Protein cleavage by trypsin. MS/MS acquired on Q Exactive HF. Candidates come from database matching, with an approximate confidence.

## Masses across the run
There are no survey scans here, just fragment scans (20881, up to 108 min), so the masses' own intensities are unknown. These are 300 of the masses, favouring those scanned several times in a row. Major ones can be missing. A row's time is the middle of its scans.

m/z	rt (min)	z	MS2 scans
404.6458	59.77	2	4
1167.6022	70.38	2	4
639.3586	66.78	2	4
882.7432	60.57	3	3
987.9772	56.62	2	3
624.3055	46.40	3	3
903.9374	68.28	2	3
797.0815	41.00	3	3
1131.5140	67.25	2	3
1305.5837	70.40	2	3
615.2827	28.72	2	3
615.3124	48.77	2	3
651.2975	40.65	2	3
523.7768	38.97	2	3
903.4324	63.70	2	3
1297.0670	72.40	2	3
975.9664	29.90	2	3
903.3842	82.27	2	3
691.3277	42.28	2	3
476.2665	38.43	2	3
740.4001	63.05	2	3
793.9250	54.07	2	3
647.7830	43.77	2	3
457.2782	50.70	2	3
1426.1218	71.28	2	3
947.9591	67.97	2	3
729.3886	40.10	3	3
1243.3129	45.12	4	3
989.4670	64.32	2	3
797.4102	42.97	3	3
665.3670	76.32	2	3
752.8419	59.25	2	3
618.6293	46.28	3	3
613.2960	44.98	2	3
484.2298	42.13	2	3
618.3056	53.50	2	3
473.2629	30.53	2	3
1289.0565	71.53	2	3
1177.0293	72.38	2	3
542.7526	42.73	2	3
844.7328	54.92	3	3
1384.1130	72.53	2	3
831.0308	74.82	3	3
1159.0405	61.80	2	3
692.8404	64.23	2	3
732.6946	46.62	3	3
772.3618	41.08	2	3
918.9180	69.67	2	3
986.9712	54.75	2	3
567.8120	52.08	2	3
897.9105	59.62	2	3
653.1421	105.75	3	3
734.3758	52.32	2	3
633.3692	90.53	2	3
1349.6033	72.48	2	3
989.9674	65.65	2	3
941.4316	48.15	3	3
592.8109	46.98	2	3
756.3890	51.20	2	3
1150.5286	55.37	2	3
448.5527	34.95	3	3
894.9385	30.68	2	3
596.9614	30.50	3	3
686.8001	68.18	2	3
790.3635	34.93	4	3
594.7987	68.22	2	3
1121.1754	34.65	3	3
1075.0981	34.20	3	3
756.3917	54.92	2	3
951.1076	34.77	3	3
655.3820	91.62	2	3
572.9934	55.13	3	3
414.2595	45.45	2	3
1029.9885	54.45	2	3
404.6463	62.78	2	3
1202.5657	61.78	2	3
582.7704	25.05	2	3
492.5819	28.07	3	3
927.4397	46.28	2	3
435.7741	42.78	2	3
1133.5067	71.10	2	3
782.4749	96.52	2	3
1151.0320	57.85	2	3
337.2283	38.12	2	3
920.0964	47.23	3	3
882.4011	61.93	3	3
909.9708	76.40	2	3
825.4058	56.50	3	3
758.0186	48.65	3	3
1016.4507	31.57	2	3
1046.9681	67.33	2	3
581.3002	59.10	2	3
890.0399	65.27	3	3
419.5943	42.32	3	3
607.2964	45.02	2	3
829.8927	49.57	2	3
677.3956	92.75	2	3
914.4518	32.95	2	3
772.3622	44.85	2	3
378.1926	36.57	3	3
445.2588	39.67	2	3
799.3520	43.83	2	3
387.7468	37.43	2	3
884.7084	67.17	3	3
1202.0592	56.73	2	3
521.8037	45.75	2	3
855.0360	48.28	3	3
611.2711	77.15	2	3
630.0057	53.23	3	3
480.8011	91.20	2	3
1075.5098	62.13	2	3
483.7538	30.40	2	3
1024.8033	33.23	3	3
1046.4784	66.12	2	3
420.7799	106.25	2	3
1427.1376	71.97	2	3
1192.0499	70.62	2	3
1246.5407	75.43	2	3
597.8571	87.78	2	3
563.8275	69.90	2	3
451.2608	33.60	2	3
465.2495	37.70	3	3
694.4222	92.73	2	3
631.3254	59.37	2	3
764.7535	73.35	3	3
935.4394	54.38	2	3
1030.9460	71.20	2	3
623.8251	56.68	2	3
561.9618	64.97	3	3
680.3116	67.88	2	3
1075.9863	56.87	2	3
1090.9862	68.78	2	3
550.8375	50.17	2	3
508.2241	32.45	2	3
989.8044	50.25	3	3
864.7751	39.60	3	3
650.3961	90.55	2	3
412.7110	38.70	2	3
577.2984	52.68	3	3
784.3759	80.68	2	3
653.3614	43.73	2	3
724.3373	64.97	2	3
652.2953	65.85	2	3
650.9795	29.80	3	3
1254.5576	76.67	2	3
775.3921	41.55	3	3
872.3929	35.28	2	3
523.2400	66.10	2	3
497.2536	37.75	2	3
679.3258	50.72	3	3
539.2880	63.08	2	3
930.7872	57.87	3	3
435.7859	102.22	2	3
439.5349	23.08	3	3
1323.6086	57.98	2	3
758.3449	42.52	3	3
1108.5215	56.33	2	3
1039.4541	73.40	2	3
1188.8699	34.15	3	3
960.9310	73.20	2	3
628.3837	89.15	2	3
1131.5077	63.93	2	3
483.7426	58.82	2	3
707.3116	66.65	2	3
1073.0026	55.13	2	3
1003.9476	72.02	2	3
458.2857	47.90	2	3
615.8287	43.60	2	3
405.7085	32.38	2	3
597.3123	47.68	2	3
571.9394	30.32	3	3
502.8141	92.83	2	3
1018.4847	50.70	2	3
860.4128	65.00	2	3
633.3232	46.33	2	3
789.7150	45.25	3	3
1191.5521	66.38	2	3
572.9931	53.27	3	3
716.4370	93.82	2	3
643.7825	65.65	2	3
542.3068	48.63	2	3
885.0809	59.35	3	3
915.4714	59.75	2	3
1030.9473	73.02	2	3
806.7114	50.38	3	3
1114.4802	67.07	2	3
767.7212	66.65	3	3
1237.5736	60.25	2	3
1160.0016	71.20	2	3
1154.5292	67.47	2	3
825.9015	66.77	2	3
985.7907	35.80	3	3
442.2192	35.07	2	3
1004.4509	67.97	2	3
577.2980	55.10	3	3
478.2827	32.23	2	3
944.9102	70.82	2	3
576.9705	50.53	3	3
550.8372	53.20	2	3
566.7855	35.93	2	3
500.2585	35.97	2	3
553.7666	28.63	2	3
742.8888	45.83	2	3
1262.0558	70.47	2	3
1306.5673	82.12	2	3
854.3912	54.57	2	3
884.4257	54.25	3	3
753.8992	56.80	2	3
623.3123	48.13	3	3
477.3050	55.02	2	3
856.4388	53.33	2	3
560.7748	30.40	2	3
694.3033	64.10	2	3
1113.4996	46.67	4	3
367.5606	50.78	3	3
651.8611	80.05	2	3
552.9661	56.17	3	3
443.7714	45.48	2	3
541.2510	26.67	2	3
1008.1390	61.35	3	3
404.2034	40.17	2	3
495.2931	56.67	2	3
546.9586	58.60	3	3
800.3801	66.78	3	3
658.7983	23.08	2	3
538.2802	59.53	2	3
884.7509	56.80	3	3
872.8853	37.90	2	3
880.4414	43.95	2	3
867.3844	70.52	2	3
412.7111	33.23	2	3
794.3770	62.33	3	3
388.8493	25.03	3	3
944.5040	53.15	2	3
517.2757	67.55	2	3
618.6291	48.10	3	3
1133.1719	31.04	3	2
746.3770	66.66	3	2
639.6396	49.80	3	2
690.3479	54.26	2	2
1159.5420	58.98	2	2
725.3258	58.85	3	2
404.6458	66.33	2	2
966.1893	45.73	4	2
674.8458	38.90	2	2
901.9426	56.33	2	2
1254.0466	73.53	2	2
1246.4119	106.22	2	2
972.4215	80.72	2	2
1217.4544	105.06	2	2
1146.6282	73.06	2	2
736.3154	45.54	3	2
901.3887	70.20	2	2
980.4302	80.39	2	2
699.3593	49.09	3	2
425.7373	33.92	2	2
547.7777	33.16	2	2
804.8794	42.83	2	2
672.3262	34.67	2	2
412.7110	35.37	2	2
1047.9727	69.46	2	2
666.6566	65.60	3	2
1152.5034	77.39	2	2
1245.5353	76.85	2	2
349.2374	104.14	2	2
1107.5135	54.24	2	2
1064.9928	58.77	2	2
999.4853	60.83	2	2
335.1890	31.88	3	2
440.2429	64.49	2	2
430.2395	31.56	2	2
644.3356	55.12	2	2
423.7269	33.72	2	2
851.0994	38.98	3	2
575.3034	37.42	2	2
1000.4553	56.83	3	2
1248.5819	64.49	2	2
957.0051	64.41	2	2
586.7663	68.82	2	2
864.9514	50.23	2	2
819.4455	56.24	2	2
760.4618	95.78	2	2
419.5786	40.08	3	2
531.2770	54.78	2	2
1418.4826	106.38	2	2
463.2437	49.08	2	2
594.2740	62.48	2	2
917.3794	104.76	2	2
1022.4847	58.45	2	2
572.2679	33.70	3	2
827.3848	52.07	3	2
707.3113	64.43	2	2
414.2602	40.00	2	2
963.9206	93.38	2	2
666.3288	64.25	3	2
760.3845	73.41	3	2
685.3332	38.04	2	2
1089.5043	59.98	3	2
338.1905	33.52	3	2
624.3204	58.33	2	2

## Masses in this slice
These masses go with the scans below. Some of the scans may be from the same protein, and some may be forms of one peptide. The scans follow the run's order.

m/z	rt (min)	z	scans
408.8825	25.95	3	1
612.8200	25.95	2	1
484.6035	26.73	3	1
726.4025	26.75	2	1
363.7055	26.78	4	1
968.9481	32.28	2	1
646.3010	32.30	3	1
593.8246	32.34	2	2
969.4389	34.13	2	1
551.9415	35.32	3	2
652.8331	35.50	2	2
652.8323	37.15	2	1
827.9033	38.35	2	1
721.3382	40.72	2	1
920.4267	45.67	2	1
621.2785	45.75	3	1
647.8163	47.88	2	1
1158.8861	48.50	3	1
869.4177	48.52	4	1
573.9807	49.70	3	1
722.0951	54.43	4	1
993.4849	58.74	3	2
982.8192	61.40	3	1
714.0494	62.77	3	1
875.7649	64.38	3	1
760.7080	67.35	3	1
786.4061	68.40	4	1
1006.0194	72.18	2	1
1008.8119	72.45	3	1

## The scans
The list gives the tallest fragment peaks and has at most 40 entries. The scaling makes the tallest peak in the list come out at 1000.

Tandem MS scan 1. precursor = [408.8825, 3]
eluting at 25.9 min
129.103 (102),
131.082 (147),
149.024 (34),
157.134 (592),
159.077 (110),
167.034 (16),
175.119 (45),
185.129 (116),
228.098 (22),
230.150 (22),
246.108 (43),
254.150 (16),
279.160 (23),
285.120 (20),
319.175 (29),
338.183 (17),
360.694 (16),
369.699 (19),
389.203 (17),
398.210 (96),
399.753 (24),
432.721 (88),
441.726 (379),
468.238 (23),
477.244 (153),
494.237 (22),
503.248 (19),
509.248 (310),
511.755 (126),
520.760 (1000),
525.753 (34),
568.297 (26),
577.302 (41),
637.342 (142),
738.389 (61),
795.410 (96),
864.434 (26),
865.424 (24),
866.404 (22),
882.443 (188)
What it could be:
#1 AISASGTKGNYR, probability 0.99
Explained peaks: 131.082 is internal-SA-CO; 157.134 is a2; 159.077 is internal-SA; 175.119 is y1; 185.129 is b2; 228.098 is internal-SAS-H2O; 230.150 is internal-TK; 246.108 is internal-SAS; 254.150 is b3-H2O; 319.175 is y5(2+); 338.183 is y2; 360.694 is y6-H2O(2+); 369.699 is y6(2+); 389.203 is y7-H2O(2+); 398.210 is y7(2+); 432.721 is y8-H2O(2+); 441.726 is y8(2+); 468.238 is y9-H2O(2+); 477.244 is y9(2+); 509.248 is y4; 511.755 is y10-H2O(2+); 520.760 is y10(2+); 568.297 is y11-H2O(2+); 577.302 is y11(2+); 637.342 is y5; 738.389 is y6; 795.410 is y7; 864.434 is y8-H2O; 865.424 is y8-NH3; 882.443 is y8

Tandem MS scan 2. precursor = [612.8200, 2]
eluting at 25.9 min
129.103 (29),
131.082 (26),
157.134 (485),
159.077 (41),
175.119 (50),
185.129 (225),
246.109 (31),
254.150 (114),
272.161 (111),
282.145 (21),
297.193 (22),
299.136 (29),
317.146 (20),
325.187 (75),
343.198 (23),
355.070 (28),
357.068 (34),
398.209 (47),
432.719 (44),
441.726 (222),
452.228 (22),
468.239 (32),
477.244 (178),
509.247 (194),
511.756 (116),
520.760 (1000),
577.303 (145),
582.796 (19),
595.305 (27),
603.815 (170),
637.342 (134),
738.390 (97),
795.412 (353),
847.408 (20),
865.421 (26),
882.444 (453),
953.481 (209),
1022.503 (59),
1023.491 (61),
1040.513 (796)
Same neutral mass as scan 1, in a different charge state and at about the same time. Recurring here: scan 1's y6, y7, y7(2+), y8, y8(2+), y9(2+), y10(2+) and y11(2+).
What it could be:
#1 AISASGTKGNYR, probability 0.99
Explained peaks: 131.082 is internal-SA-CO; 157.134 is a2; 159.077 is internal-SA; 175.119 is y1; 185.129 is b2; 246.109 is internal-SAS; 254.150 is b3-H2O; 272.161 is b3; 317.146 is internal-ASGT; 325.187 is b4-H2O; 343.198 is b4; 398.209 is y7(2+); 432.719 is y8-H2O(2+); 441.726 is y8(2+); 452.228 is y3; 468.239 is y9-H2O(2+); 477.244 is y9(2+); 509.247 is y4; 511.756 is y10-H2O(2+); 520.760 is y10(2+); 577.303 is y11(2+); 603.815 is parent-H2O(2+); 637.342 is y5; 738.390 is y6; 795.412 is y7; 865.421 is y8-NH3; 882.444 is y8; 953.481 is y9; 1022.503 is y10-H2O; 1023.491 is y10-NH3; 1040.513 is y10

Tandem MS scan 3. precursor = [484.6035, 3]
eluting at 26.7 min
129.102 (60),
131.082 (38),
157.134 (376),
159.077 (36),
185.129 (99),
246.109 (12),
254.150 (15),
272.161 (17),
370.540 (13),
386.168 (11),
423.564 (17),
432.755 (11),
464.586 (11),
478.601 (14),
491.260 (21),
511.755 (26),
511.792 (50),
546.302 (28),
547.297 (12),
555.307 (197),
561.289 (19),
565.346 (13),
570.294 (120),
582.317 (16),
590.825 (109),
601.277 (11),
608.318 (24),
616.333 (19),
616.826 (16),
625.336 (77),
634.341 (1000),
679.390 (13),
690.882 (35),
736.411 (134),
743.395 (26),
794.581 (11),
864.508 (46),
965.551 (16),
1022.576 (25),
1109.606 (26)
Relative to scan 1, the neutral mass is about 227.16 Da heavier. The peaks in common include that scan's b2. Shifted by that mass, divided by the ion's charge: that scan's y2 to 565.346 (y4 here), y4 to 736.411 (y6 here), y5 to 864.508 (y7 here), y5(2+) to 432.755 (y7(2+) here), y6 to 965.551 (y8 here).
What it could be:
#1 AISASGTKGNYRVK, probability 0.99
Explained peaks: 129.102 is y1-H2O; 131.082 is internal-SA-CO; 157.134 is a2; 159.077 is internal-SA; 185.129 is b2; 246.109 is internal-SAS; 254.150 is b3-H2O; 272.161 is b3; 432.755 is y7(2+); 478.601 is parent-H2O(3+); 511.792 is y9(2+); 546.302 is y10-H2O(2+); 555.307 is y10(2+); 565.346 is y4; 570.294 is b7-H2O; 582.317 is y11-NH3(2+); 590.825 is y11(2+); 625.336 is y12-H2O(2+); 634.341 is y12(2+); 679.390 is y5; 690.882 is y13(2+); 736.411 is y6; 864.508 is y7; 965.551 is y8; 1022.576 is y9; 1109.606 is y10

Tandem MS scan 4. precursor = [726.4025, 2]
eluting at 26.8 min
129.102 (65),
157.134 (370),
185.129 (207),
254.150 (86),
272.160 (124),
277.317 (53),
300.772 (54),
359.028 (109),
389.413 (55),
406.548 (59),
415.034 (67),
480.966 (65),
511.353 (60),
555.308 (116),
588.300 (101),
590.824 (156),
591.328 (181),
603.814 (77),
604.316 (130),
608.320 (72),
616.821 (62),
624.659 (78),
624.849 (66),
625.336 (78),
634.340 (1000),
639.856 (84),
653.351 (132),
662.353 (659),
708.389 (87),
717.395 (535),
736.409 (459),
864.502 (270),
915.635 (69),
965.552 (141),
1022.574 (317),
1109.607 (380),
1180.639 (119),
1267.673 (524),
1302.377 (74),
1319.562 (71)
Same neutral mass as scan 3, in a different charge state and at about the same time. Recurring here: that scan's y6, y7, y8, y9, y10, y10(2+), y11(2+) and y12(2+).
What it could be:
#1 AISASGTKGNYRVK, probability 0.99
Explained peaks: 129.102 is y1-H2O; 157.134 is a2; 185.129 is b2; 254.150 is b3-H2O; 272.160 is b3; 555.308 is y10(2+); 588.300 is b7; 590.824 is y11(2+); 591.328 is y11(2+) iso1; 603.814 is b12(2+); 625.336 is y12-H2O(2+); 634.340 is y12(2+); 653.351 is b13(2+); 717.395 is parent-H2O(2+); 736.409 is y6; 864.502 is y7; 965.552 is y8; 1022.574 is y9; 1109.607 is y10; 1180.639 is y11; 1267.673 is y12

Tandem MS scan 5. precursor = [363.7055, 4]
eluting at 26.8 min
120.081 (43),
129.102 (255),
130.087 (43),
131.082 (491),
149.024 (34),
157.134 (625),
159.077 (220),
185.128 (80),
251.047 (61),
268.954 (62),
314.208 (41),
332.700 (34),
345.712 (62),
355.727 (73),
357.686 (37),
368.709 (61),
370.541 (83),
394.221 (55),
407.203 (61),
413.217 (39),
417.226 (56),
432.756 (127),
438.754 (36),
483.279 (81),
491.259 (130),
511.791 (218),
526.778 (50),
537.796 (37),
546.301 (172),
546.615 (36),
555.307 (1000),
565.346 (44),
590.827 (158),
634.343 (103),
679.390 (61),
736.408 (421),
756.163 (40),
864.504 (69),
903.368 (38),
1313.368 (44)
Same neutral mass as scan 4, at another charge and at about the same time. The peaks in common include that scan's b2, y6, y7, y10(2+), y11(2+) and y12(2+).
What it could be:
#1 AISASGTKGNYRVK, probability 0.99
Explained peaks: 129.102 is y1-H2O; 130.087 is y1-NH3; 131.082 is internal-SA-CO; 157.134 is a2; 159.077 is internal-SA; 185.128 is b2; 368.709 is y6(2+); 370.541 is y10(3+); 394.221 is y11(3+); 432.756 is y7(2+); 483.279 is y8(2+); 511.791 is y9(2+); 546.301 is y10-H2O(2+); 555.307 is y10(2+); 565.346 is y4; 590.827 is y11(2+); 634.343 is y12(2+); 679.390 is y5; 736.408 is y6; 864.504 is y7

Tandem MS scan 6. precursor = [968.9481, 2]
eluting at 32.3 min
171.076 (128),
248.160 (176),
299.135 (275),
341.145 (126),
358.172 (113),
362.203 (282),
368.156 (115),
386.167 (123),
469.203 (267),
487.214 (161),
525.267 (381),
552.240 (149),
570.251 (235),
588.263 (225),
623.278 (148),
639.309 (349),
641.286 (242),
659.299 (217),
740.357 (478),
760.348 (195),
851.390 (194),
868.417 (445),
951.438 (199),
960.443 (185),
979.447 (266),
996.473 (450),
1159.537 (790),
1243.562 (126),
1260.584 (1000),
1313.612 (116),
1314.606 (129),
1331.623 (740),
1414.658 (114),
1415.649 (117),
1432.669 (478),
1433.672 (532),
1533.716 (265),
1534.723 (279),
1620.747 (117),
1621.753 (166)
What it could be:
#1 AGTSSTTATYQQTNYNTK, probability 0.99
Explained peaks: 248.160 is y2; 299.135 is b4-H2O; 358.172 is internal-QQT; 362.203 is y3; 386.167 is b5-H2O; 487.214 is b6-H2O; 525.267 is y4; 588.263 is b7-H2O; 639.309 is y5; 659.299 is b8-H2O; 740.357 is y6; 760.348 is b9-H2O; 851.390 is y7-NH3; 868.417 is y7; 979.447 is y8-NH3; 996.473 is y8; 1159.537 is y9; 1243.562 is y10-NH3; 1260.584 is y10; 1313.612 is y11-H2O; 1314.606 is y11-NH3; 1331.623 is y11; 1414.658 is y12-H2O; 1415.649 is y12-NH3; 1432.669 is y12; 1433.672 is y12 iso1; 1533.716 is y13; 1534.723 is y13 iso1; 1620.747 is y14; 1621.753 is y14 iso1

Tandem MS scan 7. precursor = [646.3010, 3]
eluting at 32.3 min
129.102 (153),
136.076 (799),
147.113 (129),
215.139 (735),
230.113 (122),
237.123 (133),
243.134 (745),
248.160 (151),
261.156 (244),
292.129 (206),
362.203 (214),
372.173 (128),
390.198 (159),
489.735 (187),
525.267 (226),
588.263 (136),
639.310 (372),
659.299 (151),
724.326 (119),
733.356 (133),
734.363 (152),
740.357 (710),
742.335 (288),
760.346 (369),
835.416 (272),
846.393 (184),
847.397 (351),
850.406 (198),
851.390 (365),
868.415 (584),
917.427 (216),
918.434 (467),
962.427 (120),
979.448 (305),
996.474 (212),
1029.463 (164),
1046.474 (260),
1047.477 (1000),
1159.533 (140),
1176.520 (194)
The same neutral mass as scan 6, in a different charge state and at about the same time. Shared peaks include that scan's y2, y3, y4, y5, y6, y7, y8 and y9.
What it could be:
#1 AGTSSTTATYQQTNYNTK, probability 0.99
Explained peaks: 129.102 is y1-H2O; 136.076 is Imm-Y; 147.113 is y1; 230.113 is b3; 248.160 is y2; 292.129 is internal-YQ; 362.203 is y3; 489.735 is y8-H2O(2+); 525.267 is y4; 588.263 is b7-H2O; 639.310 is y5; 659.299 is b8-H2O; 740.357 is y6; 760.346 is b9-H2O; 850.406 is y7-H2O; 851.390 is y7-NH3; 868.415 is y7; 979.448 is y8-NH3; 996.474 is y8; 1159.533 is y9

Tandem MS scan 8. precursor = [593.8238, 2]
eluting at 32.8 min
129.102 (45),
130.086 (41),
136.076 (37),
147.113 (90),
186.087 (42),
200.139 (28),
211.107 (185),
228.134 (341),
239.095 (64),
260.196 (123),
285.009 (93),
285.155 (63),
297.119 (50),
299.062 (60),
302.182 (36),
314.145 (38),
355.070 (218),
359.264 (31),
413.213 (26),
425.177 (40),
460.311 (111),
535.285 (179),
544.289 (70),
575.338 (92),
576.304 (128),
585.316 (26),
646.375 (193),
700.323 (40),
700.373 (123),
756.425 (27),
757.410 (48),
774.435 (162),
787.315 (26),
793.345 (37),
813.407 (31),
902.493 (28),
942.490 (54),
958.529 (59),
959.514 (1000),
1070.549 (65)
What it could be:
#1 VQGQQAN[+0.9840]TVIK, probability 0.99
Explained peaks: 129.102 is y1-H2O; 130.086 is y1-NH3; 147.113 is y1; 186.087 is internal-QG; 200.139 is a2; 211.107 is b2-NH3; 228.134 is b2; 260.196 is y2; 285.155 is b3; 314.145 is internal-QGQ; 359.264 is y3; 413.213 is b4; 460.311 is y4; 535.285 is y10-H2O(2+); 544.289 is y10(2+); 575.338 is y5; 585.316 is parent-NH3(2+); 646.375 is y6; 756.425 is y7-H2O; 757.410 is y7-NH3; 774.435 is y7; 902.493 is y8; 942.490 is y9-NH3; 959.514 is y9; 1070.549 is y10-NH3

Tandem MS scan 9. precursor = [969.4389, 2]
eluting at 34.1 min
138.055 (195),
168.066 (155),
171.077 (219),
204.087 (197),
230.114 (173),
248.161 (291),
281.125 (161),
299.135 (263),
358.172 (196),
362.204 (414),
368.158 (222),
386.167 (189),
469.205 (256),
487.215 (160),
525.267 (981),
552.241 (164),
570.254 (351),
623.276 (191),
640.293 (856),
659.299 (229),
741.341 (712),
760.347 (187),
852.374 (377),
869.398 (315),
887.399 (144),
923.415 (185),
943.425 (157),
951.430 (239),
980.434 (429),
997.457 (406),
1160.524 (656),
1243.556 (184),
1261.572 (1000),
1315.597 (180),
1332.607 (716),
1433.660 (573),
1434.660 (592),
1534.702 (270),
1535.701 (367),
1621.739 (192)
Relative to scan 6, this peptide measures about 0.98 Da heavier. Shared peaks include scan 6's y2, y3 and y4. Moved by the same mass: scan 6's y5 to 640.293, y6 to 741.341, y7 to 869.398, y8 to 997.457, y9 to 1160.524.
What it could be:
#1 AGTSSTTATYQQTN[+0.9840]YNTK, probability 0.99
Explained peaks: 230.114 is b3; 248.161 is y2; 299.135 is b4-H2O; 358.172 is internal-QQT; 362.204 is y3; 386.167 is b5-H2O; 487.215 is b6-H2O; 525.267 is y4; 640.293 is y5; 659.299 is b8-H2O; 741.341 is y6; 760.347 is b9-H2O; 852.374 is y7-NH3; 869.398 is y7; 923.415 is b10-H2O; 980.434 is y8-NH3; 997.457 is y8; 1160.524 is y9; 1243.556 is y10-H2O; 1261.572 is y10; 1332.607 is y11; 1433.660 is y12; 1434.660 is y12 iso1; 1534.702 is y13; 1535.701 is y13 iso1; 1621.739 is y14

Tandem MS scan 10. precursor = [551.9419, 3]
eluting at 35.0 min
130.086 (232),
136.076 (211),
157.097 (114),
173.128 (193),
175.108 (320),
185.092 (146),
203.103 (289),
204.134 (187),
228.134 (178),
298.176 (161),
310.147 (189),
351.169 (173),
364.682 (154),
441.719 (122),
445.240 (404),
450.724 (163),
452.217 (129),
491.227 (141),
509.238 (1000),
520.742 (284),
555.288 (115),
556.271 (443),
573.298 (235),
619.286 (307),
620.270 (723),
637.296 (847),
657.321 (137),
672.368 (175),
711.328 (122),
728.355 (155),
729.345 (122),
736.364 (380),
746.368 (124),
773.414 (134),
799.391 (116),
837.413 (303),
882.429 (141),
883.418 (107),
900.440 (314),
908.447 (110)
What it could be:
#1 TTLNSGTAATVQGTM[+15.9949]GK, probability 0.99
Explained peaks: 130.086 is y1-NH3; 175.108 is a2; 185.092 is b2-H2O; 203.103 is b2; 204.134 is y2; 228.134 is internal-LN; 298.176 is b3-H2O; 310.147 is y6-H2O(2+); 351.169 is y3; 445.240 is y5-CH4SO; 452.217 is y4; 491.227 is y5-H2O; 509.238 is y5; 556.271 is b6-H2O; 573.298 is y6-CH4SO; 619.286 is y6-H2O; 620.270 is y6-NH3; 637.296 is y6; 657.321 is b7-H2O; 672.368 is y7-CH4SO; 728.355 is b8-H2O; 729.345 is b8-NH3; 736.364 is y7; 746.368 is b8; 773.414 is y8-CH4SO; 799.391 is b9-H2O; 837.413 is y8; 900.440 is b10-H2O; 908.447 is y9

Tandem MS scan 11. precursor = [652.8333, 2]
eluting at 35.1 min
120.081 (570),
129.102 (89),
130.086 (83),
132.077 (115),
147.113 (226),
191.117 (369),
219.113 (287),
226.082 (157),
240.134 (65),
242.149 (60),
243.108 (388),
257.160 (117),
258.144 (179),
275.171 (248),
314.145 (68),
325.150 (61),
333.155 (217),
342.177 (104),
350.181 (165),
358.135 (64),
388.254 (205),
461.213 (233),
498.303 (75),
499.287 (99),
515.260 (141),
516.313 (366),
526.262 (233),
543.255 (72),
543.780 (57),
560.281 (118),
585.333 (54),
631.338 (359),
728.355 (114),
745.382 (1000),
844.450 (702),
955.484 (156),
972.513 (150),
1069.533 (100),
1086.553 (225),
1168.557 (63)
What it could be:
#1 FANQVNN[+0.9840]QIQK, probability 0.98
Explained peaks: 120.081 is Imm-F; 129.102 is y1-H2O; 130.086 is y1-NH3; 147.113 is y1; 191.117 is a2; 219.113 is b2; 242.149 is internal-QI; 243.108 is internal-NQ; 257.160 is y2-H2O; 258.144 is y2-NH3; 275.171 is y2; 314.145 is internal-ANQ; 333.155 is b3; 342.177 is internal-NQV; 358.135 is internal-NN[+0.9840]Q; 388.254 is y3; 461.213 is b4; 498.303 is y4-H2O; 499.287 is y4-NH3; 516.313 is y4; 543.255 is b5-NH3; 543.780 is y9(2+); 560.281 is b5; 631.338 is y5; 728.355 is y6-NH3; 745.382 is y6; 844.450 is y7; 955.484 is y8-NH3; 972.513 is y8; 1069.533 is y9-NH3; 1086.553 is y9

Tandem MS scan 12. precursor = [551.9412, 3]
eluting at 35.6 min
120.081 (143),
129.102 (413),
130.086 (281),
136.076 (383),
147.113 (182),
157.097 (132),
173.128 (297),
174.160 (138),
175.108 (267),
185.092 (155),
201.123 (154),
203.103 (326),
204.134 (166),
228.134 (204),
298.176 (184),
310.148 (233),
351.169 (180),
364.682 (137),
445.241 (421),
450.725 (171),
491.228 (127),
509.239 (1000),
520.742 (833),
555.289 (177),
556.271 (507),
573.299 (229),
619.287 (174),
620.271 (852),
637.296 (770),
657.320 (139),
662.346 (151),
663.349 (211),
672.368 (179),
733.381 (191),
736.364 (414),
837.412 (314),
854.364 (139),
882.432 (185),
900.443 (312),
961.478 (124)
The same precursor as scan 10. Shared peaks include that scan's b2, y2, y3, y5, y6, y7 and y8.
What it could be:
#1 TTLNSGTAATVQGTM[+15.9949]GK, probability 0.99
Explained peaks: 129.102 is y1-H2O; 130.086 is y1-NH3; 147.113 is y1; 173.128 is internal-TV-CO; 175.108 is a2; 185.092 is b2-H2O; 201.123 is internal-TV; 203.103 is b2; 204.134 is y2; 228.134 is internal-LN; 298.176 is b3-H2O; 310.148 is y6-H2O(2+); 351.169 is y3; 445.241 is y5-CH4SO; 491.228 is y5-H2O; 509.239 is y5; 556.271 is b6-H2O; 573.299 is y6-CH4SO; 619.287 is y6-H2O; 620.271 is y6-NH3; 637.296 is y6; 657.320 is b7-H2O; 672.368 is y7-CH4SO; 736.364 is y7; 837.412 is y8; 900.443 is b10-H2O; 961.478 is y10-H2O

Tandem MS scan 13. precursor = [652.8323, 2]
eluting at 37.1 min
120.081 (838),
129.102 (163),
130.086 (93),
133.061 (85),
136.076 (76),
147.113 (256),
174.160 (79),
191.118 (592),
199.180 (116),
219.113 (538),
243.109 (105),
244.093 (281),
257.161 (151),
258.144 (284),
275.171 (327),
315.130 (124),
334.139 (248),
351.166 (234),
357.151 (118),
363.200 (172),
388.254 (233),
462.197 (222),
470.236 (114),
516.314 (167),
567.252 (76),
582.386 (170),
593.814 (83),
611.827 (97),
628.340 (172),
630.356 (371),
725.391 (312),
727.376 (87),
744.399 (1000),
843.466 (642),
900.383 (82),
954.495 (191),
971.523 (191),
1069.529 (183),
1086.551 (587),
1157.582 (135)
The same precursor as scan 11, but 2 min later. A modification may sit on another residue here, which would move the fragments between the two sites. Recurring here: scan 11's b2, y1, y2, y3, y4 and y9.
What it could be:
#1 FAN[+0.9840]QVNNQIQK, probability 0.99
Explained peaks: 120.081 is Imm-F; 129.102 is y1-H2O; 130.086 is y1-NH3; 147.113 is y1; 191.118 is a2; 219.113 is b2; 243.109 is internal-NQ; 244.093 is internal-N[+0.9840]Q; 257.161 is y2-H2O; 258.144 is y2-NH3; 275.171 is y2; 315.130 is internal-AN[+0.9840]Q; 334.139 is b3; 357.151 is internal-NNQ; 388.254 is y3; 462.197 is b4; 470.236 is internal-NNQI; 516.314 is y4; 630.356 is y5; 727.376 is y6-NH3; 744.399 is y6; 843.466 is y7; 900.383 is b8-NH3; 954.495 is y8-NH3; 971.523 is y8; 1069.529 is y9-NH3; 1086.551 is y9; 1157.582 is y10

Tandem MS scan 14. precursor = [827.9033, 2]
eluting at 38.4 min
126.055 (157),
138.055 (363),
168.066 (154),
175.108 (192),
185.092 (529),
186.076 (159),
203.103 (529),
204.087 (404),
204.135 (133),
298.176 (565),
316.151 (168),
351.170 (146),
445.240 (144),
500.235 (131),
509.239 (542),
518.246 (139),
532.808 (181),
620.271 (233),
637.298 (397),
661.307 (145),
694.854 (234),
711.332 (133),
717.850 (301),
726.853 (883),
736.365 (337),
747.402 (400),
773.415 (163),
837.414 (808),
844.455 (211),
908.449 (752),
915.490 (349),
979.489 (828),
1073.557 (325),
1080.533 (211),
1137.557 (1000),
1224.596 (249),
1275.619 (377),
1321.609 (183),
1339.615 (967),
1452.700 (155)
Relative to scan 10, the neutral mass is about 0.99 Da heavier. Shared peaks include that scan's b2, y2, y3, y5, y6, y7, y8 and y9.
What it could be:
#1 TTLN[+0.9840]SGTAATVQGTM[+15.9949]GK, probability 0.99
Explained peaks: 175.108 is a2; 185.092 is b2-H2O; 203.103 is b2; 204.135 is y2; 298.176 is b3-H2O; 316.151 is internal-LN[+0.9840]S; 351.170 is y3; 445.240 is y5-CH4SO; 500.235 is b5-H2O; 509.239 is y5; 518.246 is b5; 620.271 is y6-NH3; 637.298 is y6; 661.307 is y14-H2O(2+); 694.854 is y15-CH4SO(2+); 717.850 is y15-H2O(2+); 726.853 is y15(2+); 736.365 is y7; 773.415 is y8-CH4SO; 837.414 is y8; 844.455 is y9-CH4SO; 908.449 is y9; 915.490 is y10-CH4SO; 979.489 is y10; 1073.557 is y12-CH4SO; 1080.533 is y11; 1137.557 is y12; 1224.596 is y13; 1275.619 is y14-CH4SO; 1321.609 is y14-H2O; 1339.615 is y14; 1452.700 is y15

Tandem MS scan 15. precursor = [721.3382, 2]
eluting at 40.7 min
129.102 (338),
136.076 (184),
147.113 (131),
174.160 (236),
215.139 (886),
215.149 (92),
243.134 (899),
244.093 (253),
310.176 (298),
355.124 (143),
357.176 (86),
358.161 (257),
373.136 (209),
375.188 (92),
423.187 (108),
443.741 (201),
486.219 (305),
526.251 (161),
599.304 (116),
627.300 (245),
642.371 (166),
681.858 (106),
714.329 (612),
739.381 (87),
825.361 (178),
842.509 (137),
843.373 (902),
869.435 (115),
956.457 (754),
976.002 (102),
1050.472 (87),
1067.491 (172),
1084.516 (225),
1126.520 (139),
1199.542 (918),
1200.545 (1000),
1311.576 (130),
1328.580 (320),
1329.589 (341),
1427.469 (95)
What it could be:
#1 IEDQLESTSEYK, probability 0.99
Explained peaks: 129.102 is y1-H2O; 136.076 is Imm-Y; 147.113 is y1; 215.139 is a2; 243.134 is b2; 244.093 is internal-DQ; 310.176 is y2; 355.124 is internal-EDQ-H2O; 357.176 is internal-DQL; 358.161 is b3; 373.136 is internal-EDQ; 486.219 is b4; 526.251 is y4; 599.304 is b5; 627.300 is y5; 714.329 is y6; 825.361 is y7-H2O; 843.373 is y7; 956.457 is y8; 1067.491 is y9-NH3; 1084.516 is y9; 1199.542 is y10; 1200.545 is y10 iso1; 1328.580 is y11; 1329.589 is y11 iso1

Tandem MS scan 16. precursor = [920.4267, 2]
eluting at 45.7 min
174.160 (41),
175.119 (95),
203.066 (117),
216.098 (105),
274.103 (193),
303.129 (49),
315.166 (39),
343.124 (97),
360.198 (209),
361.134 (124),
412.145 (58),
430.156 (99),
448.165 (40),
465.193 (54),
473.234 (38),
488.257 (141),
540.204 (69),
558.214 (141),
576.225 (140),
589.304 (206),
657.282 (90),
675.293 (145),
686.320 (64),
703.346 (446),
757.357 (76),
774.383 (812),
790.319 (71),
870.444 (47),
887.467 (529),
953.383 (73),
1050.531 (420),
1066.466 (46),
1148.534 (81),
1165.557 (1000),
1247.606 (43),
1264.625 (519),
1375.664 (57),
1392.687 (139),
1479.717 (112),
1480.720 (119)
What it could be:
#1 SDASSQVDYLANTQGQR, probability 0.99
Explained peaks: 175.119 is y1; 203.066 is b2; 216.098 is internal-SQ; 274.103 is b3; 303.129 is internal-SSQ; 315.166 is internal-SQV; 343.124 is b4-H2O; 360.198 is y3; 361.134 is b4; 430.156 is b5-H2O; 448.165 is b5; 488.257 is y4; 558.214 is b6-H2O; 576.225 is b6; 589.304 is y5; 657.282 is b7-H2O; 675.293 is b7; 686.320 is y6-NH3; 703.346 is y6; 757.357 is y7-NH3; 774.383 is y7; 790.319 is b8; 870.444 is y8-NH3; 887.467 is y8; 953.383 is b9; 1050.531 is y9; 1066.466 is b10; 1148.534 is y10-NH3; 1165.557 is y10; 1247.606 is y11-NH3; 1264.625 is y11; 1375.664 is y12-NH3; 1392.687 is y12; 1479.717 is y13; 1480.720 is y13 iso1

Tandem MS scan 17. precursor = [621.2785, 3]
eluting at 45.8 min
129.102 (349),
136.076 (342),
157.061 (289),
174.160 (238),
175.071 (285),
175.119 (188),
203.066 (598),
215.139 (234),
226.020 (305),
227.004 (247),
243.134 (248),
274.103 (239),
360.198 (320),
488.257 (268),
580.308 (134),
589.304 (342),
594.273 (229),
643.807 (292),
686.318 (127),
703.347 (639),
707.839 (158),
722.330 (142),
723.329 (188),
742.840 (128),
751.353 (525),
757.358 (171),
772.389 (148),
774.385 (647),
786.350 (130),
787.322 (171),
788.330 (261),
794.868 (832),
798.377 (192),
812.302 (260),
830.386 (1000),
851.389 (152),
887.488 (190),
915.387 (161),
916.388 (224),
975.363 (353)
Relative to scan 16, the neutral mass is about 21.97 Da heavier. Recurring here: that scan's b2, b3, y1, y3, y4, y5, y6 and y7. Shifted by that mass: scan 16's b8 to 812.302, b9 to 975.363.
What it could be:
#1 SDASSQVDYLANTQGQR with a sodium ion in place of a proton (+21.982 Da) (unlocalised), probability 0.90
Explained peaks: 136.076 is Imm-Y; 175.071 is a2; 175.119 is y1; 203.066 is b2; 274.103 is b3; 360.198 is y3; 488.257 is y4; 589.304 is y5; 594.273 is y10(2+); 643.807 is y11(2+); 686.318 is y6-NH3; 703.347 is y6; 707.839 is y12(2+); 742.840 is y13-NH3(2+); 751.353 is y13(2+); 757.358 is y7-NH3; 774.385 is y7; 786.350 is y14-NH3(2+); 794.868 is y14(2+); 812.302 is b8; 830.386 is y15(2+); 975.363 is b9

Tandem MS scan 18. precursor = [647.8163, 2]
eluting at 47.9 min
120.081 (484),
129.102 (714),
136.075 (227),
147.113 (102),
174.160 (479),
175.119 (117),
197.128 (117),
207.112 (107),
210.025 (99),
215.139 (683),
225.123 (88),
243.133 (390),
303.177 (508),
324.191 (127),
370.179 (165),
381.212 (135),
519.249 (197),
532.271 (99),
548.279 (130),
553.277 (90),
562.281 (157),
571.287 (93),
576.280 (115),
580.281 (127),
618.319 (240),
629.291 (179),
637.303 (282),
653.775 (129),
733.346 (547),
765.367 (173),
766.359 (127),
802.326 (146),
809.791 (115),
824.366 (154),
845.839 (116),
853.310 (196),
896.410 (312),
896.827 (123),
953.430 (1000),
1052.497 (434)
What it could be:
#1 EIVGYDVTDQR, probability 0.99
Explained peaks: 136.075 is Imm-Y; 175.119 is y1; 215.139 is a2; 225.123 is b2-H2O; 243.133 is b2; 303.177 is y2; 324.191 is b3-H2O; 381.212 is b4-H2O; 519.249 is y4; 562.281 is b5; 618.319 is y5; 733.346 is y6; 896.410 is y7; 953.430 is y8; 1052.497 is y9

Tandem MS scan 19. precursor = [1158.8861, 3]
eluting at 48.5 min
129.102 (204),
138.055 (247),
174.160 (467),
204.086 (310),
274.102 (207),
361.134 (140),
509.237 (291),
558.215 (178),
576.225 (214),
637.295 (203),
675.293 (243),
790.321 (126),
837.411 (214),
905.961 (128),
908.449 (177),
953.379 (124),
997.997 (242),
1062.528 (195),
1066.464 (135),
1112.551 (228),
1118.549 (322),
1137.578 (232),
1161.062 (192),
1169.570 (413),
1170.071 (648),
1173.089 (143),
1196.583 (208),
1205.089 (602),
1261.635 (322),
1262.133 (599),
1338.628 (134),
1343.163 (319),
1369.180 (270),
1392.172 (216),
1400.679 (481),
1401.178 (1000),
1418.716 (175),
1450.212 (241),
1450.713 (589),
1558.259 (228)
Relative to scan 10, this peptide measures about 1820.83 Da heavier. The peaks in common include that scan's y5, y6, y8 and y9.
What it could be:
#1 SDASSQVDYLANTQGQRTTLNSGTAATVQGTM[+15.9949]GK, probability 0.90
Explained peaks: 129.102 is y1-H2O; 274.102 is b3; 361.134 is b4; 509.237 is y5; 558.215 is b6-H2O; 576.225 is b6; 637.295 is y6; 675.293 is b7; 790.321 is b8; 837.411 is y8; 908.449 is y9; 953.379 is b9; 997.997 is y20(2+); 1062.528 is y11-H2O; 1066.464 is b10; 1112.551 is y22(2+); 1161.062 is y23-NH3(2+); 1173.089 is y24-CH4SO(2+); 1196.583 is y24-NH3(2+); 1205.089 is y24(2+); 1261.635 is y25(2+); 1262.133 is y25(2+) iso1; 1338.628 is y14; 1343.163 is y26(2+); 1392.172 is y27-NH3(2+); 1400.679 is y27(2+); 1401.178 is y27(2+) iso1; 1450.212 is y28(2+); 1450.713 is y28(2+) iso1

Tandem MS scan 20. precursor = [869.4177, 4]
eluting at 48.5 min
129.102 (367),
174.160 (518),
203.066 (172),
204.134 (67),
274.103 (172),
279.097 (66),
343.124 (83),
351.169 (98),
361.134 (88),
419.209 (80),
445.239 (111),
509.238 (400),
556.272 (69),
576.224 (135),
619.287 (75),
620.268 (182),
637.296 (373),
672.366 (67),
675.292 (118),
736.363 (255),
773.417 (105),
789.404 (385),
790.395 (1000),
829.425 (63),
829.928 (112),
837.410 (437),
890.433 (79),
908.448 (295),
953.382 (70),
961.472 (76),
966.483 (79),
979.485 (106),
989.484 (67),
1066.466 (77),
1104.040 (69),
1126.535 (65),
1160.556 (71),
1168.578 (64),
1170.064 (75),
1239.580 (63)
The same neutral mass as scan 19, at another charge and at about the same time. Recurring here: that scan's b6, b7, b9, b10, y5, y6, y8 and y9.
What it could be:
#1 SDASSQVDYLANTQGQRTTLNSGTAATVQGTM[+15.9949]GK, probability 0.90
Explained peaks: 129.102 is y1-H2O; 203.066 is b2; 204.134 is y2; 274.103 is b3; 279.097 is internal-DY; 343.124 is b4-H2O; 351.169 is y3; 361.134 is b4; 419.209 is y8(2+); 445.239 is y5-CH4SO; 509.238 is y5; 576.224 is b6; 619.287 is y6-H2O; 620.268 is y6-NH3; 637.296 is y6; 672.366 is y7-CH4SO; 675.292 is b7; 736.363 is y7; 773.417 is y8-CH4SO; 837.410 is y8; 890.433 is y9-H2O; 908.448 is y9; 953.382 is b9; 961.472 is y10-H2O; 979.485 is y10; 989.484 is y20-NH3(2+); 1066.466 is b10; 1104.040 is y22-NH3(2+); 1239.580 is b24-H2O(2+)

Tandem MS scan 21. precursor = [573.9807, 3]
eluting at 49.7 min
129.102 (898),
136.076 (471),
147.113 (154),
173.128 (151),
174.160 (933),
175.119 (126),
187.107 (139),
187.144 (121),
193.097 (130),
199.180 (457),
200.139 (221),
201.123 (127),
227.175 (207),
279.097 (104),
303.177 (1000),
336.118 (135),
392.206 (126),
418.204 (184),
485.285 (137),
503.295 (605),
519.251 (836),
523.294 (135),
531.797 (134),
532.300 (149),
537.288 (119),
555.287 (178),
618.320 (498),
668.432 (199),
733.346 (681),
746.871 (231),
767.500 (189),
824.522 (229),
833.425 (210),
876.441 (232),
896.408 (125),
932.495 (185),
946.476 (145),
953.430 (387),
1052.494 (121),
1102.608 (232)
Relative to scan 18, the neutral mass is about 425.30 Da heavier. The peaks in common include that scan's y1, y2, y4, y5, y6, y7, y8 and y9. Shifted by that mass: that scan's b2 to 668.432 (b6 here).
What it could be:
#1 LIAKEIVGYDVTDQR, probability 0.99
Explained peaks: 136.076 is Imm-Y; 173.128 is internal-VT-CO; 175.119 is y1; 199.180 is a2; 200.139 is internal-AK; 201.123 is internal-VT; 227.175 is b2; 279.097 is internal-YD; 303.177 is y2; 336.118 is internal-GYD; 418.204 is y3; 519.251 is y4; 618.320 is y5; 668.432 is b6; 733.346 is y6; 767.500 is b7; 824.522 is b8; 896.408 is y7; 953.430 is y8; 1052.494 is y9; 1102.608 is b10

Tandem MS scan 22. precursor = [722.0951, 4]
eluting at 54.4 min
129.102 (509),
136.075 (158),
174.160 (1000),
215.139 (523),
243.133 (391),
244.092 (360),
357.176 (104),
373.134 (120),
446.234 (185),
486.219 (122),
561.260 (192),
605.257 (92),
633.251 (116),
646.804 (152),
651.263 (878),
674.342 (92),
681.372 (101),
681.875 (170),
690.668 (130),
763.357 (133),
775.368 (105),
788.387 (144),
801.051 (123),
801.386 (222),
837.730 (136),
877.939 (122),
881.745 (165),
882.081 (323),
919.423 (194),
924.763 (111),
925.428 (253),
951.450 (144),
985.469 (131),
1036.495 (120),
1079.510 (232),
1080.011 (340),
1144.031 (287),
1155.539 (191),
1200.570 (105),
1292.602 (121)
What it could be:
#1 IEDQLESTSEYKGIHGFYNLDEAAR, probability 0.99
Explained peaks: 136.075 is Imm-Y; 215.139 is a2; 243.133 is b2; 357.176 is internal-DQL; 373.134 is internal-EDQ; 446.234 is y4; 486.219 is b4; 561.260 is y5; 646.804 is y11(2+); 674.342 is y6; 788.387 is y7; 881.745 is y23(3+); 882.081 is y23(3+) iso1; 924.763 is y24(3+); 951.450 is y8; 985.469 is y17(2+); 1079.510 is y19(2+); 1080.011 is y19(2+) iso1; 1144.031 is y20(2+); 1155.539 is y10; 1200.570 is y21(2+); 1292.602 is y11

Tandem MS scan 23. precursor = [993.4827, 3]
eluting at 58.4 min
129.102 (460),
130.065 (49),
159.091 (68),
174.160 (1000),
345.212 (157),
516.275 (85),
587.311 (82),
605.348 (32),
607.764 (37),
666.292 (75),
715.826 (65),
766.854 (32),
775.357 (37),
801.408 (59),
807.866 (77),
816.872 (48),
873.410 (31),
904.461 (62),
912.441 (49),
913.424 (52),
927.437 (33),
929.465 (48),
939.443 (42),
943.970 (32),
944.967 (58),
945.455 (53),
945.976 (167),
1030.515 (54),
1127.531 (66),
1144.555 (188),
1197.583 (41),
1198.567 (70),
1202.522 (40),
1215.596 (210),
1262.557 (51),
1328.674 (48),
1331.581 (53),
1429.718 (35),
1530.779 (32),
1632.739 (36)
What it could be:
#1 VYVHWNTGSW[+31.9898]SVTTIANTQDVAGNPTK, probability 0.30
#2 VYVHW[+31.9898]NTGSWSVTTIANTQDVAGNPTK, probability 0.10
Explained peaks (best match): 129.102 is y1-H2O; 159.091 is Imm-W; 345.212 is y3; 516.275 is y5; 587.311 is y6; 666.292 is b11-H2O(2+); 715.826 is b12-H2O(2+); 775.357 is b13(2+); 801.408 is y8; 816.872 is b14-H2O(2+); 873.410 is b15-H2O(2+); 912.441 is y9-NH3; 929.465 is y9; 939.443 is b8-H2O; 1030.515 is y10; 1127.531 is y11-NH3; 1144.555 is y11; 1197.583 is y12-H2O; 1198.567 is y12-NH3; 1215.596 is y12; 1262.557 is b10; 1328.674 is y13; 1331.581 is b11-H2O; 1429.718 is y14; 1530.779 is y15; 1632.739 is b14-H2O

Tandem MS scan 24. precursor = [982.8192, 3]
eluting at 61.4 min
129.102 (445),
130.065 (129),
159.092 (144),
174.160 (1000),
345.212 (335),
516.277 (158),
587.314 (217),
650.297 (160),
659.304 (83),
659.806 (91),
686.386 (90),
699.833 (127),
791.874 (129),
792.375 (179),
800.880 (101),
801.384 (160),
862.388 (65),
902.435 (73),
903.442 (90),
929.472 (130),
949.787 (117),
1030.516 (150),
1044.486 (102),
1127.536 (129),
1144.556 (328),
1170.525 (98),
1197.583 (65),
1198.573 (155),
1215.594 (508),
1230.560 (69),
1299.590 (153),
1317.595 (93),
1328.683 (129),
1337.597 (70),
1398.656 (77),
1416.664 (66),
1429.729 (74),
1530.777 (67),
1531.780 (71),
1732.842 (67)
What it could be:
#1 VYVHWNTGSWSVTTIANTQDVAGNPTK, probability 0.99
Explained peaks: 129.102 is y1-H2O; 159.092 is Imm-W; 345.212 is y3; 516.277 is y5; 587.314 is y6; 650.297 is b11-H2O(2+); 659.304 is b11(2+); 659.806 is b11(2+) iso1; 686.386 is y7; 699.833 is b12-H2O(2+); 800.880 is b14-H2O(2+); 801.384 is b14-H2O(2+) iso1; 929.472 is y9; 949.787 is y26(3+); 1030.516 is y10; 1044.486 is b9; 1127.536 is y11-NH3; 1144.556 is y11; 1197.583 is y12-H2O; 1198.573 is y12-NH3; 1215.594 is y12; 1230.560 is b10; 1299.590 is b11-H2O; 1317.595 is b11; 1328.683 is y13; 1398.656 is b12-H2O; 1416.664 is b12; 1429.729 is y14; 1530.777 is y15; 1531.780 is y15 iso1

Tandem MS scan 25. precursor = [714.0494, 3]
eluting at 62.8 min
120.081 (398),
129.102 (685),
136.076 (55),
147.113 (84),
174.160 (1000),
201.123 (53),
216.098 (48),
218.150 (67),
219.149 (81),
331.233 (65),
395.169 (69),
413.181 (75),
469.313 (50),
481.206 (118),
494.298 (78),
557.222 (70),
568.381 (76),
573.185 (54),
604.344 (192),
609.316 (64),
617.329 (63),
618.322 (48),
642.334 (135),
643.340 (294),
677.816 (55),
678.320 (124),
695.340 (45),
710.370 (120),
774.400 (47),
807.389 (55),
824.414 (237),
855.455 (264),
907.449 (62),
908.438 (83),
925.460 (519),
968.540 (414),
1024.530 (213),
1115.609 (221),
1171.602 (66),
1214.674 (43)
What it could be:
#1 KVQIVGDDLFVTNTDYLAK selected as M+1, probability 0.99
Explained peaks: 120.081 is Imm-F; 129.102 is y1-H2O; 136.076 is Imm-Y; 147.113 is y1; 201.123 is y2-NH3; 216.098 is internal-TN; 218.150 is y2; 331.233 is y3; 469.313 is b4; 494.298 is y4; 568.381 is b5; 710.370 is y6; 807.389 is y7-NH3; 824.414 is y7; 855.455 is b8; 907.449 is y8-H2O; 908.438 is y8-NH3; 925.460 is y8; 968.540 is b9; 1024.530 is y9; 1115.609 is b10; 1171.602 is y10; 1214.674 is b11

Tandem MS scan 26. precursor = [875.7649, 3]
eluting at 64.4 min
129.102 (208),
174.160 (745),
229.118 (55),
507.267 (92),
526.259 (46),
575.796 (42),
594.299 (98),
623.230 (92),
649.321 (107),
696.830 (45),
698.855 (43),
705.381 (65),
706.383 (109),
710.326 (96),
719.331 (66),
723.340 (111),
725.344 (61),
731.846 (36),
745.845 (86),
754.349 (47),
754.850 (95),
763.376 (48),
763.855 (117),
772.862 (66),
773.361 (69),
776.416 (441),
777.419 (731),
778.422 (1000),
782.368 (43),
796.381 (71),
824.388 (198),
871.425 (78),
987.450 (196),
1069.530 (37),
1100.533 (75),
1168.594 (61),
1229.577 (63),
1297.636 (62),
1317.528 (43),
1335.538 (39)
What it could be:
#1 EVLDSRGNPTVEVELYTESGAFGR, probability 0.99
Explained peaks: 229.118 is b2; 507.267 is y5; 575.796 is b11-H2O(2+); 594.299 is y6; 649.321 is b12(2+); 698.855 is b13(2+); 723.340 is y7; 763.376 is b14(2+); 824.388 is y8; 871.425 is b8; 987.450 is y9; 1069.530 is b10; 1100.533 is y10; 1168.594 is b11; 1229.577 is y11; 1297.636 is b12

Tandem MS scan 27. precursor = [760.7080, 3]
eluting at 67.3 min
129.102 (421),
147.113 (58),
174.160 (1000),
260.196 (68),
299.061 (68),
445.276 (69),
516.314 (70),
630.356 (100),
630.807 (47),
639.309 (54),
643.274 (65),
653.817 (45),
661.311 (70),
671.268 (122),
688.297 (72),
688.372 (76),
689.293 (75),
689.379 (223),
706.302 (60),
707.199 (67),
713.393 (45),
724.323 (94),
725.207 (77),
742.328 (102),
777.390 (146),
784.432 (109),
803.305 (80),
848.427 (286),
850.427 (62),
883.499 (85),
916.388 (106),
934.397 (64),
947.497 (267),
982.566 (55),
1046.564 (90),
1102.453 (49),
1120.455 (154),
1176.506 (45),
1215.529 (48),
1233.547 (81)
What it could be:
#1 SGETEDTTIADLVVAM[+15.9949]NAGQIK selected as M+1, probability 0.99
Explained peaks: 129.102 is y1-H2O; 147.113 is y1; 260.196 is y2; 445.276 is y4; 516.314 is y5; 630.356 is y6; 713.393 is y7-CH4SO; 777.390 is y7; 784.432 is y8-CH4SO; 803.305 is b8-H2O; 848.427 is y8; 883.499 is y9-CH4SO; 916.388 is b9-H2O; 934.397 is b9; 947.497 is y9; 982.566 is y10-CH4SO; 1046.564 is y10; 1102.453 is b11-H2O; 1120.455 is b11; 1215.529 is b12-H2O; 1233.547 is b12

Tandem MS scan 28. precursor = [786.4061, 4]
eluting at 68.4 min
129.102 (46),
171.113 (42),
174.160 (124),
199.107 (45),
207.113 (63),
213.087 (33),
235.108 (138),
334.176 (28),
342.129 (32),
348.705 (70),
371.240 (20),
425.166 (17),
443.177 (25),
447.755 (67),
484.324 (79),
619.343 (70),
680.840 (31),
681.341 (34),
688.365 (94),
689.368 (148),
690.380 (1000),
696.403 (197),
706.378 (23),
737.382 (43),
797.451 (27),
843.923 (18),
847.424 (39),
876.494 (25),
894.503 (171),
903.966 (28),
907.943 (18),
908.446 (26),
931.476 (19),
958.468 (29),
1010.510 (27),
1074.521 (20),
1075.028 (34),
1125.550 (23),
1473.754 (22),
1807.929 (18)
What it could be:
#1 SFVPDDTKLPEHLVDIPDETPTPDLPVR, probability 0.90
Explained peaks: 207.113 is a2; 235.108 is b2; 334.176 is b3; 342.129 is internal-PDE; 348.705 is y6(2+); 371.240 is y3; 443.177 is internal-PDET; 447.755 is y8(2+); 484.324 is y4; 696.403 is y6; 797.451 is y7; 847.424 is b15(2+); 876.494 is y8-H2O; 894.503 is y8; 903.966 is b16(2+); 1074.521 is b19(2+); 1075.028 is b19(2+) iso1

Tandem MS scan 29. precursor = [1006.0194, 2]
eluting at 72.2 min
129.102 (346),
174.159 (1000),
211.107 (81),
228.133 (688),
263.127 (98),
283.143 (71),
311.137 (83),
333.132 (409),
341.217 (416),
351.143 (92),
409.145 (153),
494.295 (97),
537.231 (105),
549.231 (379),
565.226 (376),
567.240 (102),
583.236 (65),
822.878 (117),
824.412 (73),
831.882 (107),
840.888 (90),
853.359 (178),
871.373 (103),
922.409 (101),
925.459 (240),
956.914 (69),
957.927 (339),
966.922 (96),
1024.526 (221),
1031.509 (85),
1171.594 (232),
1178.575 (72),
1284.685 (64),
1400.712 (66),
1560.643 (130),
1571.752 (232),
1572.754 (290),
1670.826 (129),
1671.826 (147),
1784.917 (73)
What it could be:
#1 VQIVGDDLFVTNTDYLAK, probability 0.99
Explained peaks: 129.102 is y1-H2O; 211.107 is b2-NH3; 228.133 is b2; 341.217 is b3; 494.295 is y4; 824.412 is y7; 925.459 is y8; 1024.526 is y9; 1171.594 is y10; 1284.685 is y11; 1571.752 is y14; 1572.754 is y14 iso1; 1670.826 is y15; 1671.826 is y15 iso1

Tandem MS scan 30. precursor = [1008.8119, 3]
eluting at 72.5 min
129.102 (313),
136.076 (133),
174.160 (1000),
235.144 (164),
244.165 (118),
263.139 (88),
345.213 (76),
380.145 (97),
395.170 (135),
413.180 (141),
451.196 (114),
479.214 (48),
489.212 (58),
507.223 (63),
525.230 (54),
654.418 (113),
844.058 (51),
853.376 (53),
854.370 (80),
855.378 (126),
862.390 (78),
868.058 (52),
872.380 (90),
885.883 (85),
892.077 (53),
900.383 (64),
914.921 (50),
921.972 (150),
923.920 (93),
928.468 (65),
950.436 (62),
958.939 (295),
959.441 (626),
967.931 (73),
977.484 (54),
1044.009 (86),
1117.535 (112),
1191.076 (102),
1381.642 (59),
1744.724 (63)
What it could be:
#1 VYTDYFFDEPAYNTHDGGYIPLVTPK selected as M+2, probability 0.90
Explained peaks: 129.102 is y1-H2O; 136.076 is Imm-Y; 235.144 is a2; 244.165 is y2; 263.139 is b2; 345.213 is y3; 380.145 is internal-YTD; 479.214 is b4; 654.418 is y6; 921.972 is y17(2+); 977.484 is y18-H2O(2+); 1044.009 is y19(2+); 1117.535 is y20(2+); 1191.076 is y21(2+)

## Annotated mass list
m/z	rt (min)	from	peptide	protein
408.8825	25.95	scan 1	AISASGTKGNYR	Extracellular protein (A0A166PM57)
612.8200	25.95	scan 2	AISASGTKGNYR	Extracellular protein (A0A166PM57)
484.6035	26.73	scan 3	AISASGTKGNYRVK	Extracellular protein (A0A166PM57)
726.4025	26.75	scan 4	AISASGTKGNYRVK	Extracellular protein (A0A166PM57)
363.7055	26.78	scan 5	AISASGTKGNYRVK	Extracellular protein (A0A166PM57)
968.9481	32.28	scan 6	AGTSSTTATYQQTNYNTK	Extracellular protein (A0A166PM57)
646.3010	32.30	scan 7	AGTSSTTATYQQTNYNTK	Extracellular protein (A0A166PM57)
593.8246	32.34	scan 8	VQGQQAN[+0.9840]TVIK	Extracellular protein (A0A166PM57)
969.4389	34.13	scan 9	AGTSSTTATYQQTN[+0.9840]YNTK	Extracellular protein (A0A166PM57)
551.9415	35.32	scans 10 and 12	TTLNSGTAATVQGTM[+15.9949]GK	Extracellular protein (A0A166PM57)
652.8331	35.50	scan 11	FANQVNN[+0.9840]QIQK	Extracellular protein (A0A166PM57)
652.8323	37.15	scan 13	FAN[+0.9840]QVNNQIQK	Extracellular protein (A0A166PM57)
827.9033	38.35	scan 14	TTLN[+0.9840]SGTAATVQGTM[+15.9949]GK	Extracellular protein (A0A166PM57)
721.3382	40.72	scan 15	IEDQLESTSEYK	eno1
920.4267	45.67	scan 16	SDASSQVDYLANTQGQR	Extracellular protein (A0A166PM57)
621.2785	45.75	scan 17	SDASSQVDYLANTQGQR plus a sodium ion in place of a proton (+21.982 Da), site not determined	Extracellular protein (A0A166PM57)
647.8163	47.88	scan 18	EIVGYDVTDQR	eno1
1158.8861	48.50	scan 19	SDASSQVDYLANTQGQRTTLNSGTAATVQGTM[+15.9949]GK	Extracellular protein (A0A166PM57)
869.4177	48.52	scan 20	SDASSQVDYLANTQGQRTTLNSGTAATVQGTM[+15.9949]GK	Extracellular protein (A0A166PM57)
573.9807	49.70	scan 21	LIAKEIVGYDVTDQR	eno1
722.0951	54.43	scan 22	IEDQLESTSEYKGIHGFYNLDEAAR	eno1
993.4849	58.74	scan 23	VYVHWNTGSW[+31.9898]SVTTIANTQDVAGNPTK (only a guess)	Extracellular protein (A0A166PM57), if the peptide is right
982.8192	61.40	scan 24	VYVHWNTGSWSVTTIANTQDVAGNPTK	Extracellular protein (A0A166PM57)
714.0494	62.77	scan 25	KVQIVGDDLFVTNTDYLAK selected as M+1	eno1
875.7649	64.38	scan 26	EVLDSRGNPTVEVELYTESGAFGR	eno1
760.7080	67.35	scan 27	SGETEDTTIADLVVAM[+15.9949]NAGQIK selected as M+1	eno1
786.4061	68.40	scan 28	SFVPDDTKLPEHLVDIPDETPTPDLPVR	Blue copper oxidase CueO (A0AAW3RET6)
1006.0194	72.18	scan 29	VQIVGDDLFVTNTDYLAK	eno1
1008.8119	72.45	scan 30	VYTDYFFDEPAYNTHDGGYIPLVTPK selected as M+2	Blue copper oxidase CueO (A0AAW3RET6)

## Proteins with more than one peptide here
- Scans 1, 2, 3, 4, 5, 6, 7, 8, 9, 10, 11, 12, 13, 14, 16, 17, 19, 20 and 24: 9 peptides of Extracellular protein (JH395_03545, A0A166PM57, Lactiplantibacillus plantarum). These scans cover residues 60-73, 77-166 and 204-214 of its 221 residues. Scan 23 may belong here too.
- Scans 15, 18, 21, 22, 25, 26, 27 and 29: 8 peptides of Enolase 1 (eno1, Q88YH3, Lactiplantibacillus plantarum). These scans cover residues 11-34, 74-88, 311-329, 372-393 and 412-436 of its 442 residues.
- Scans 28 and 30: 2 peptides of Blue copper oxidase CueO (NAB2_1468, A0AAW3RET6, Lactiplantibacillus plantarum). These scans cover residues 8-33 and 321-348 of its 504 residues.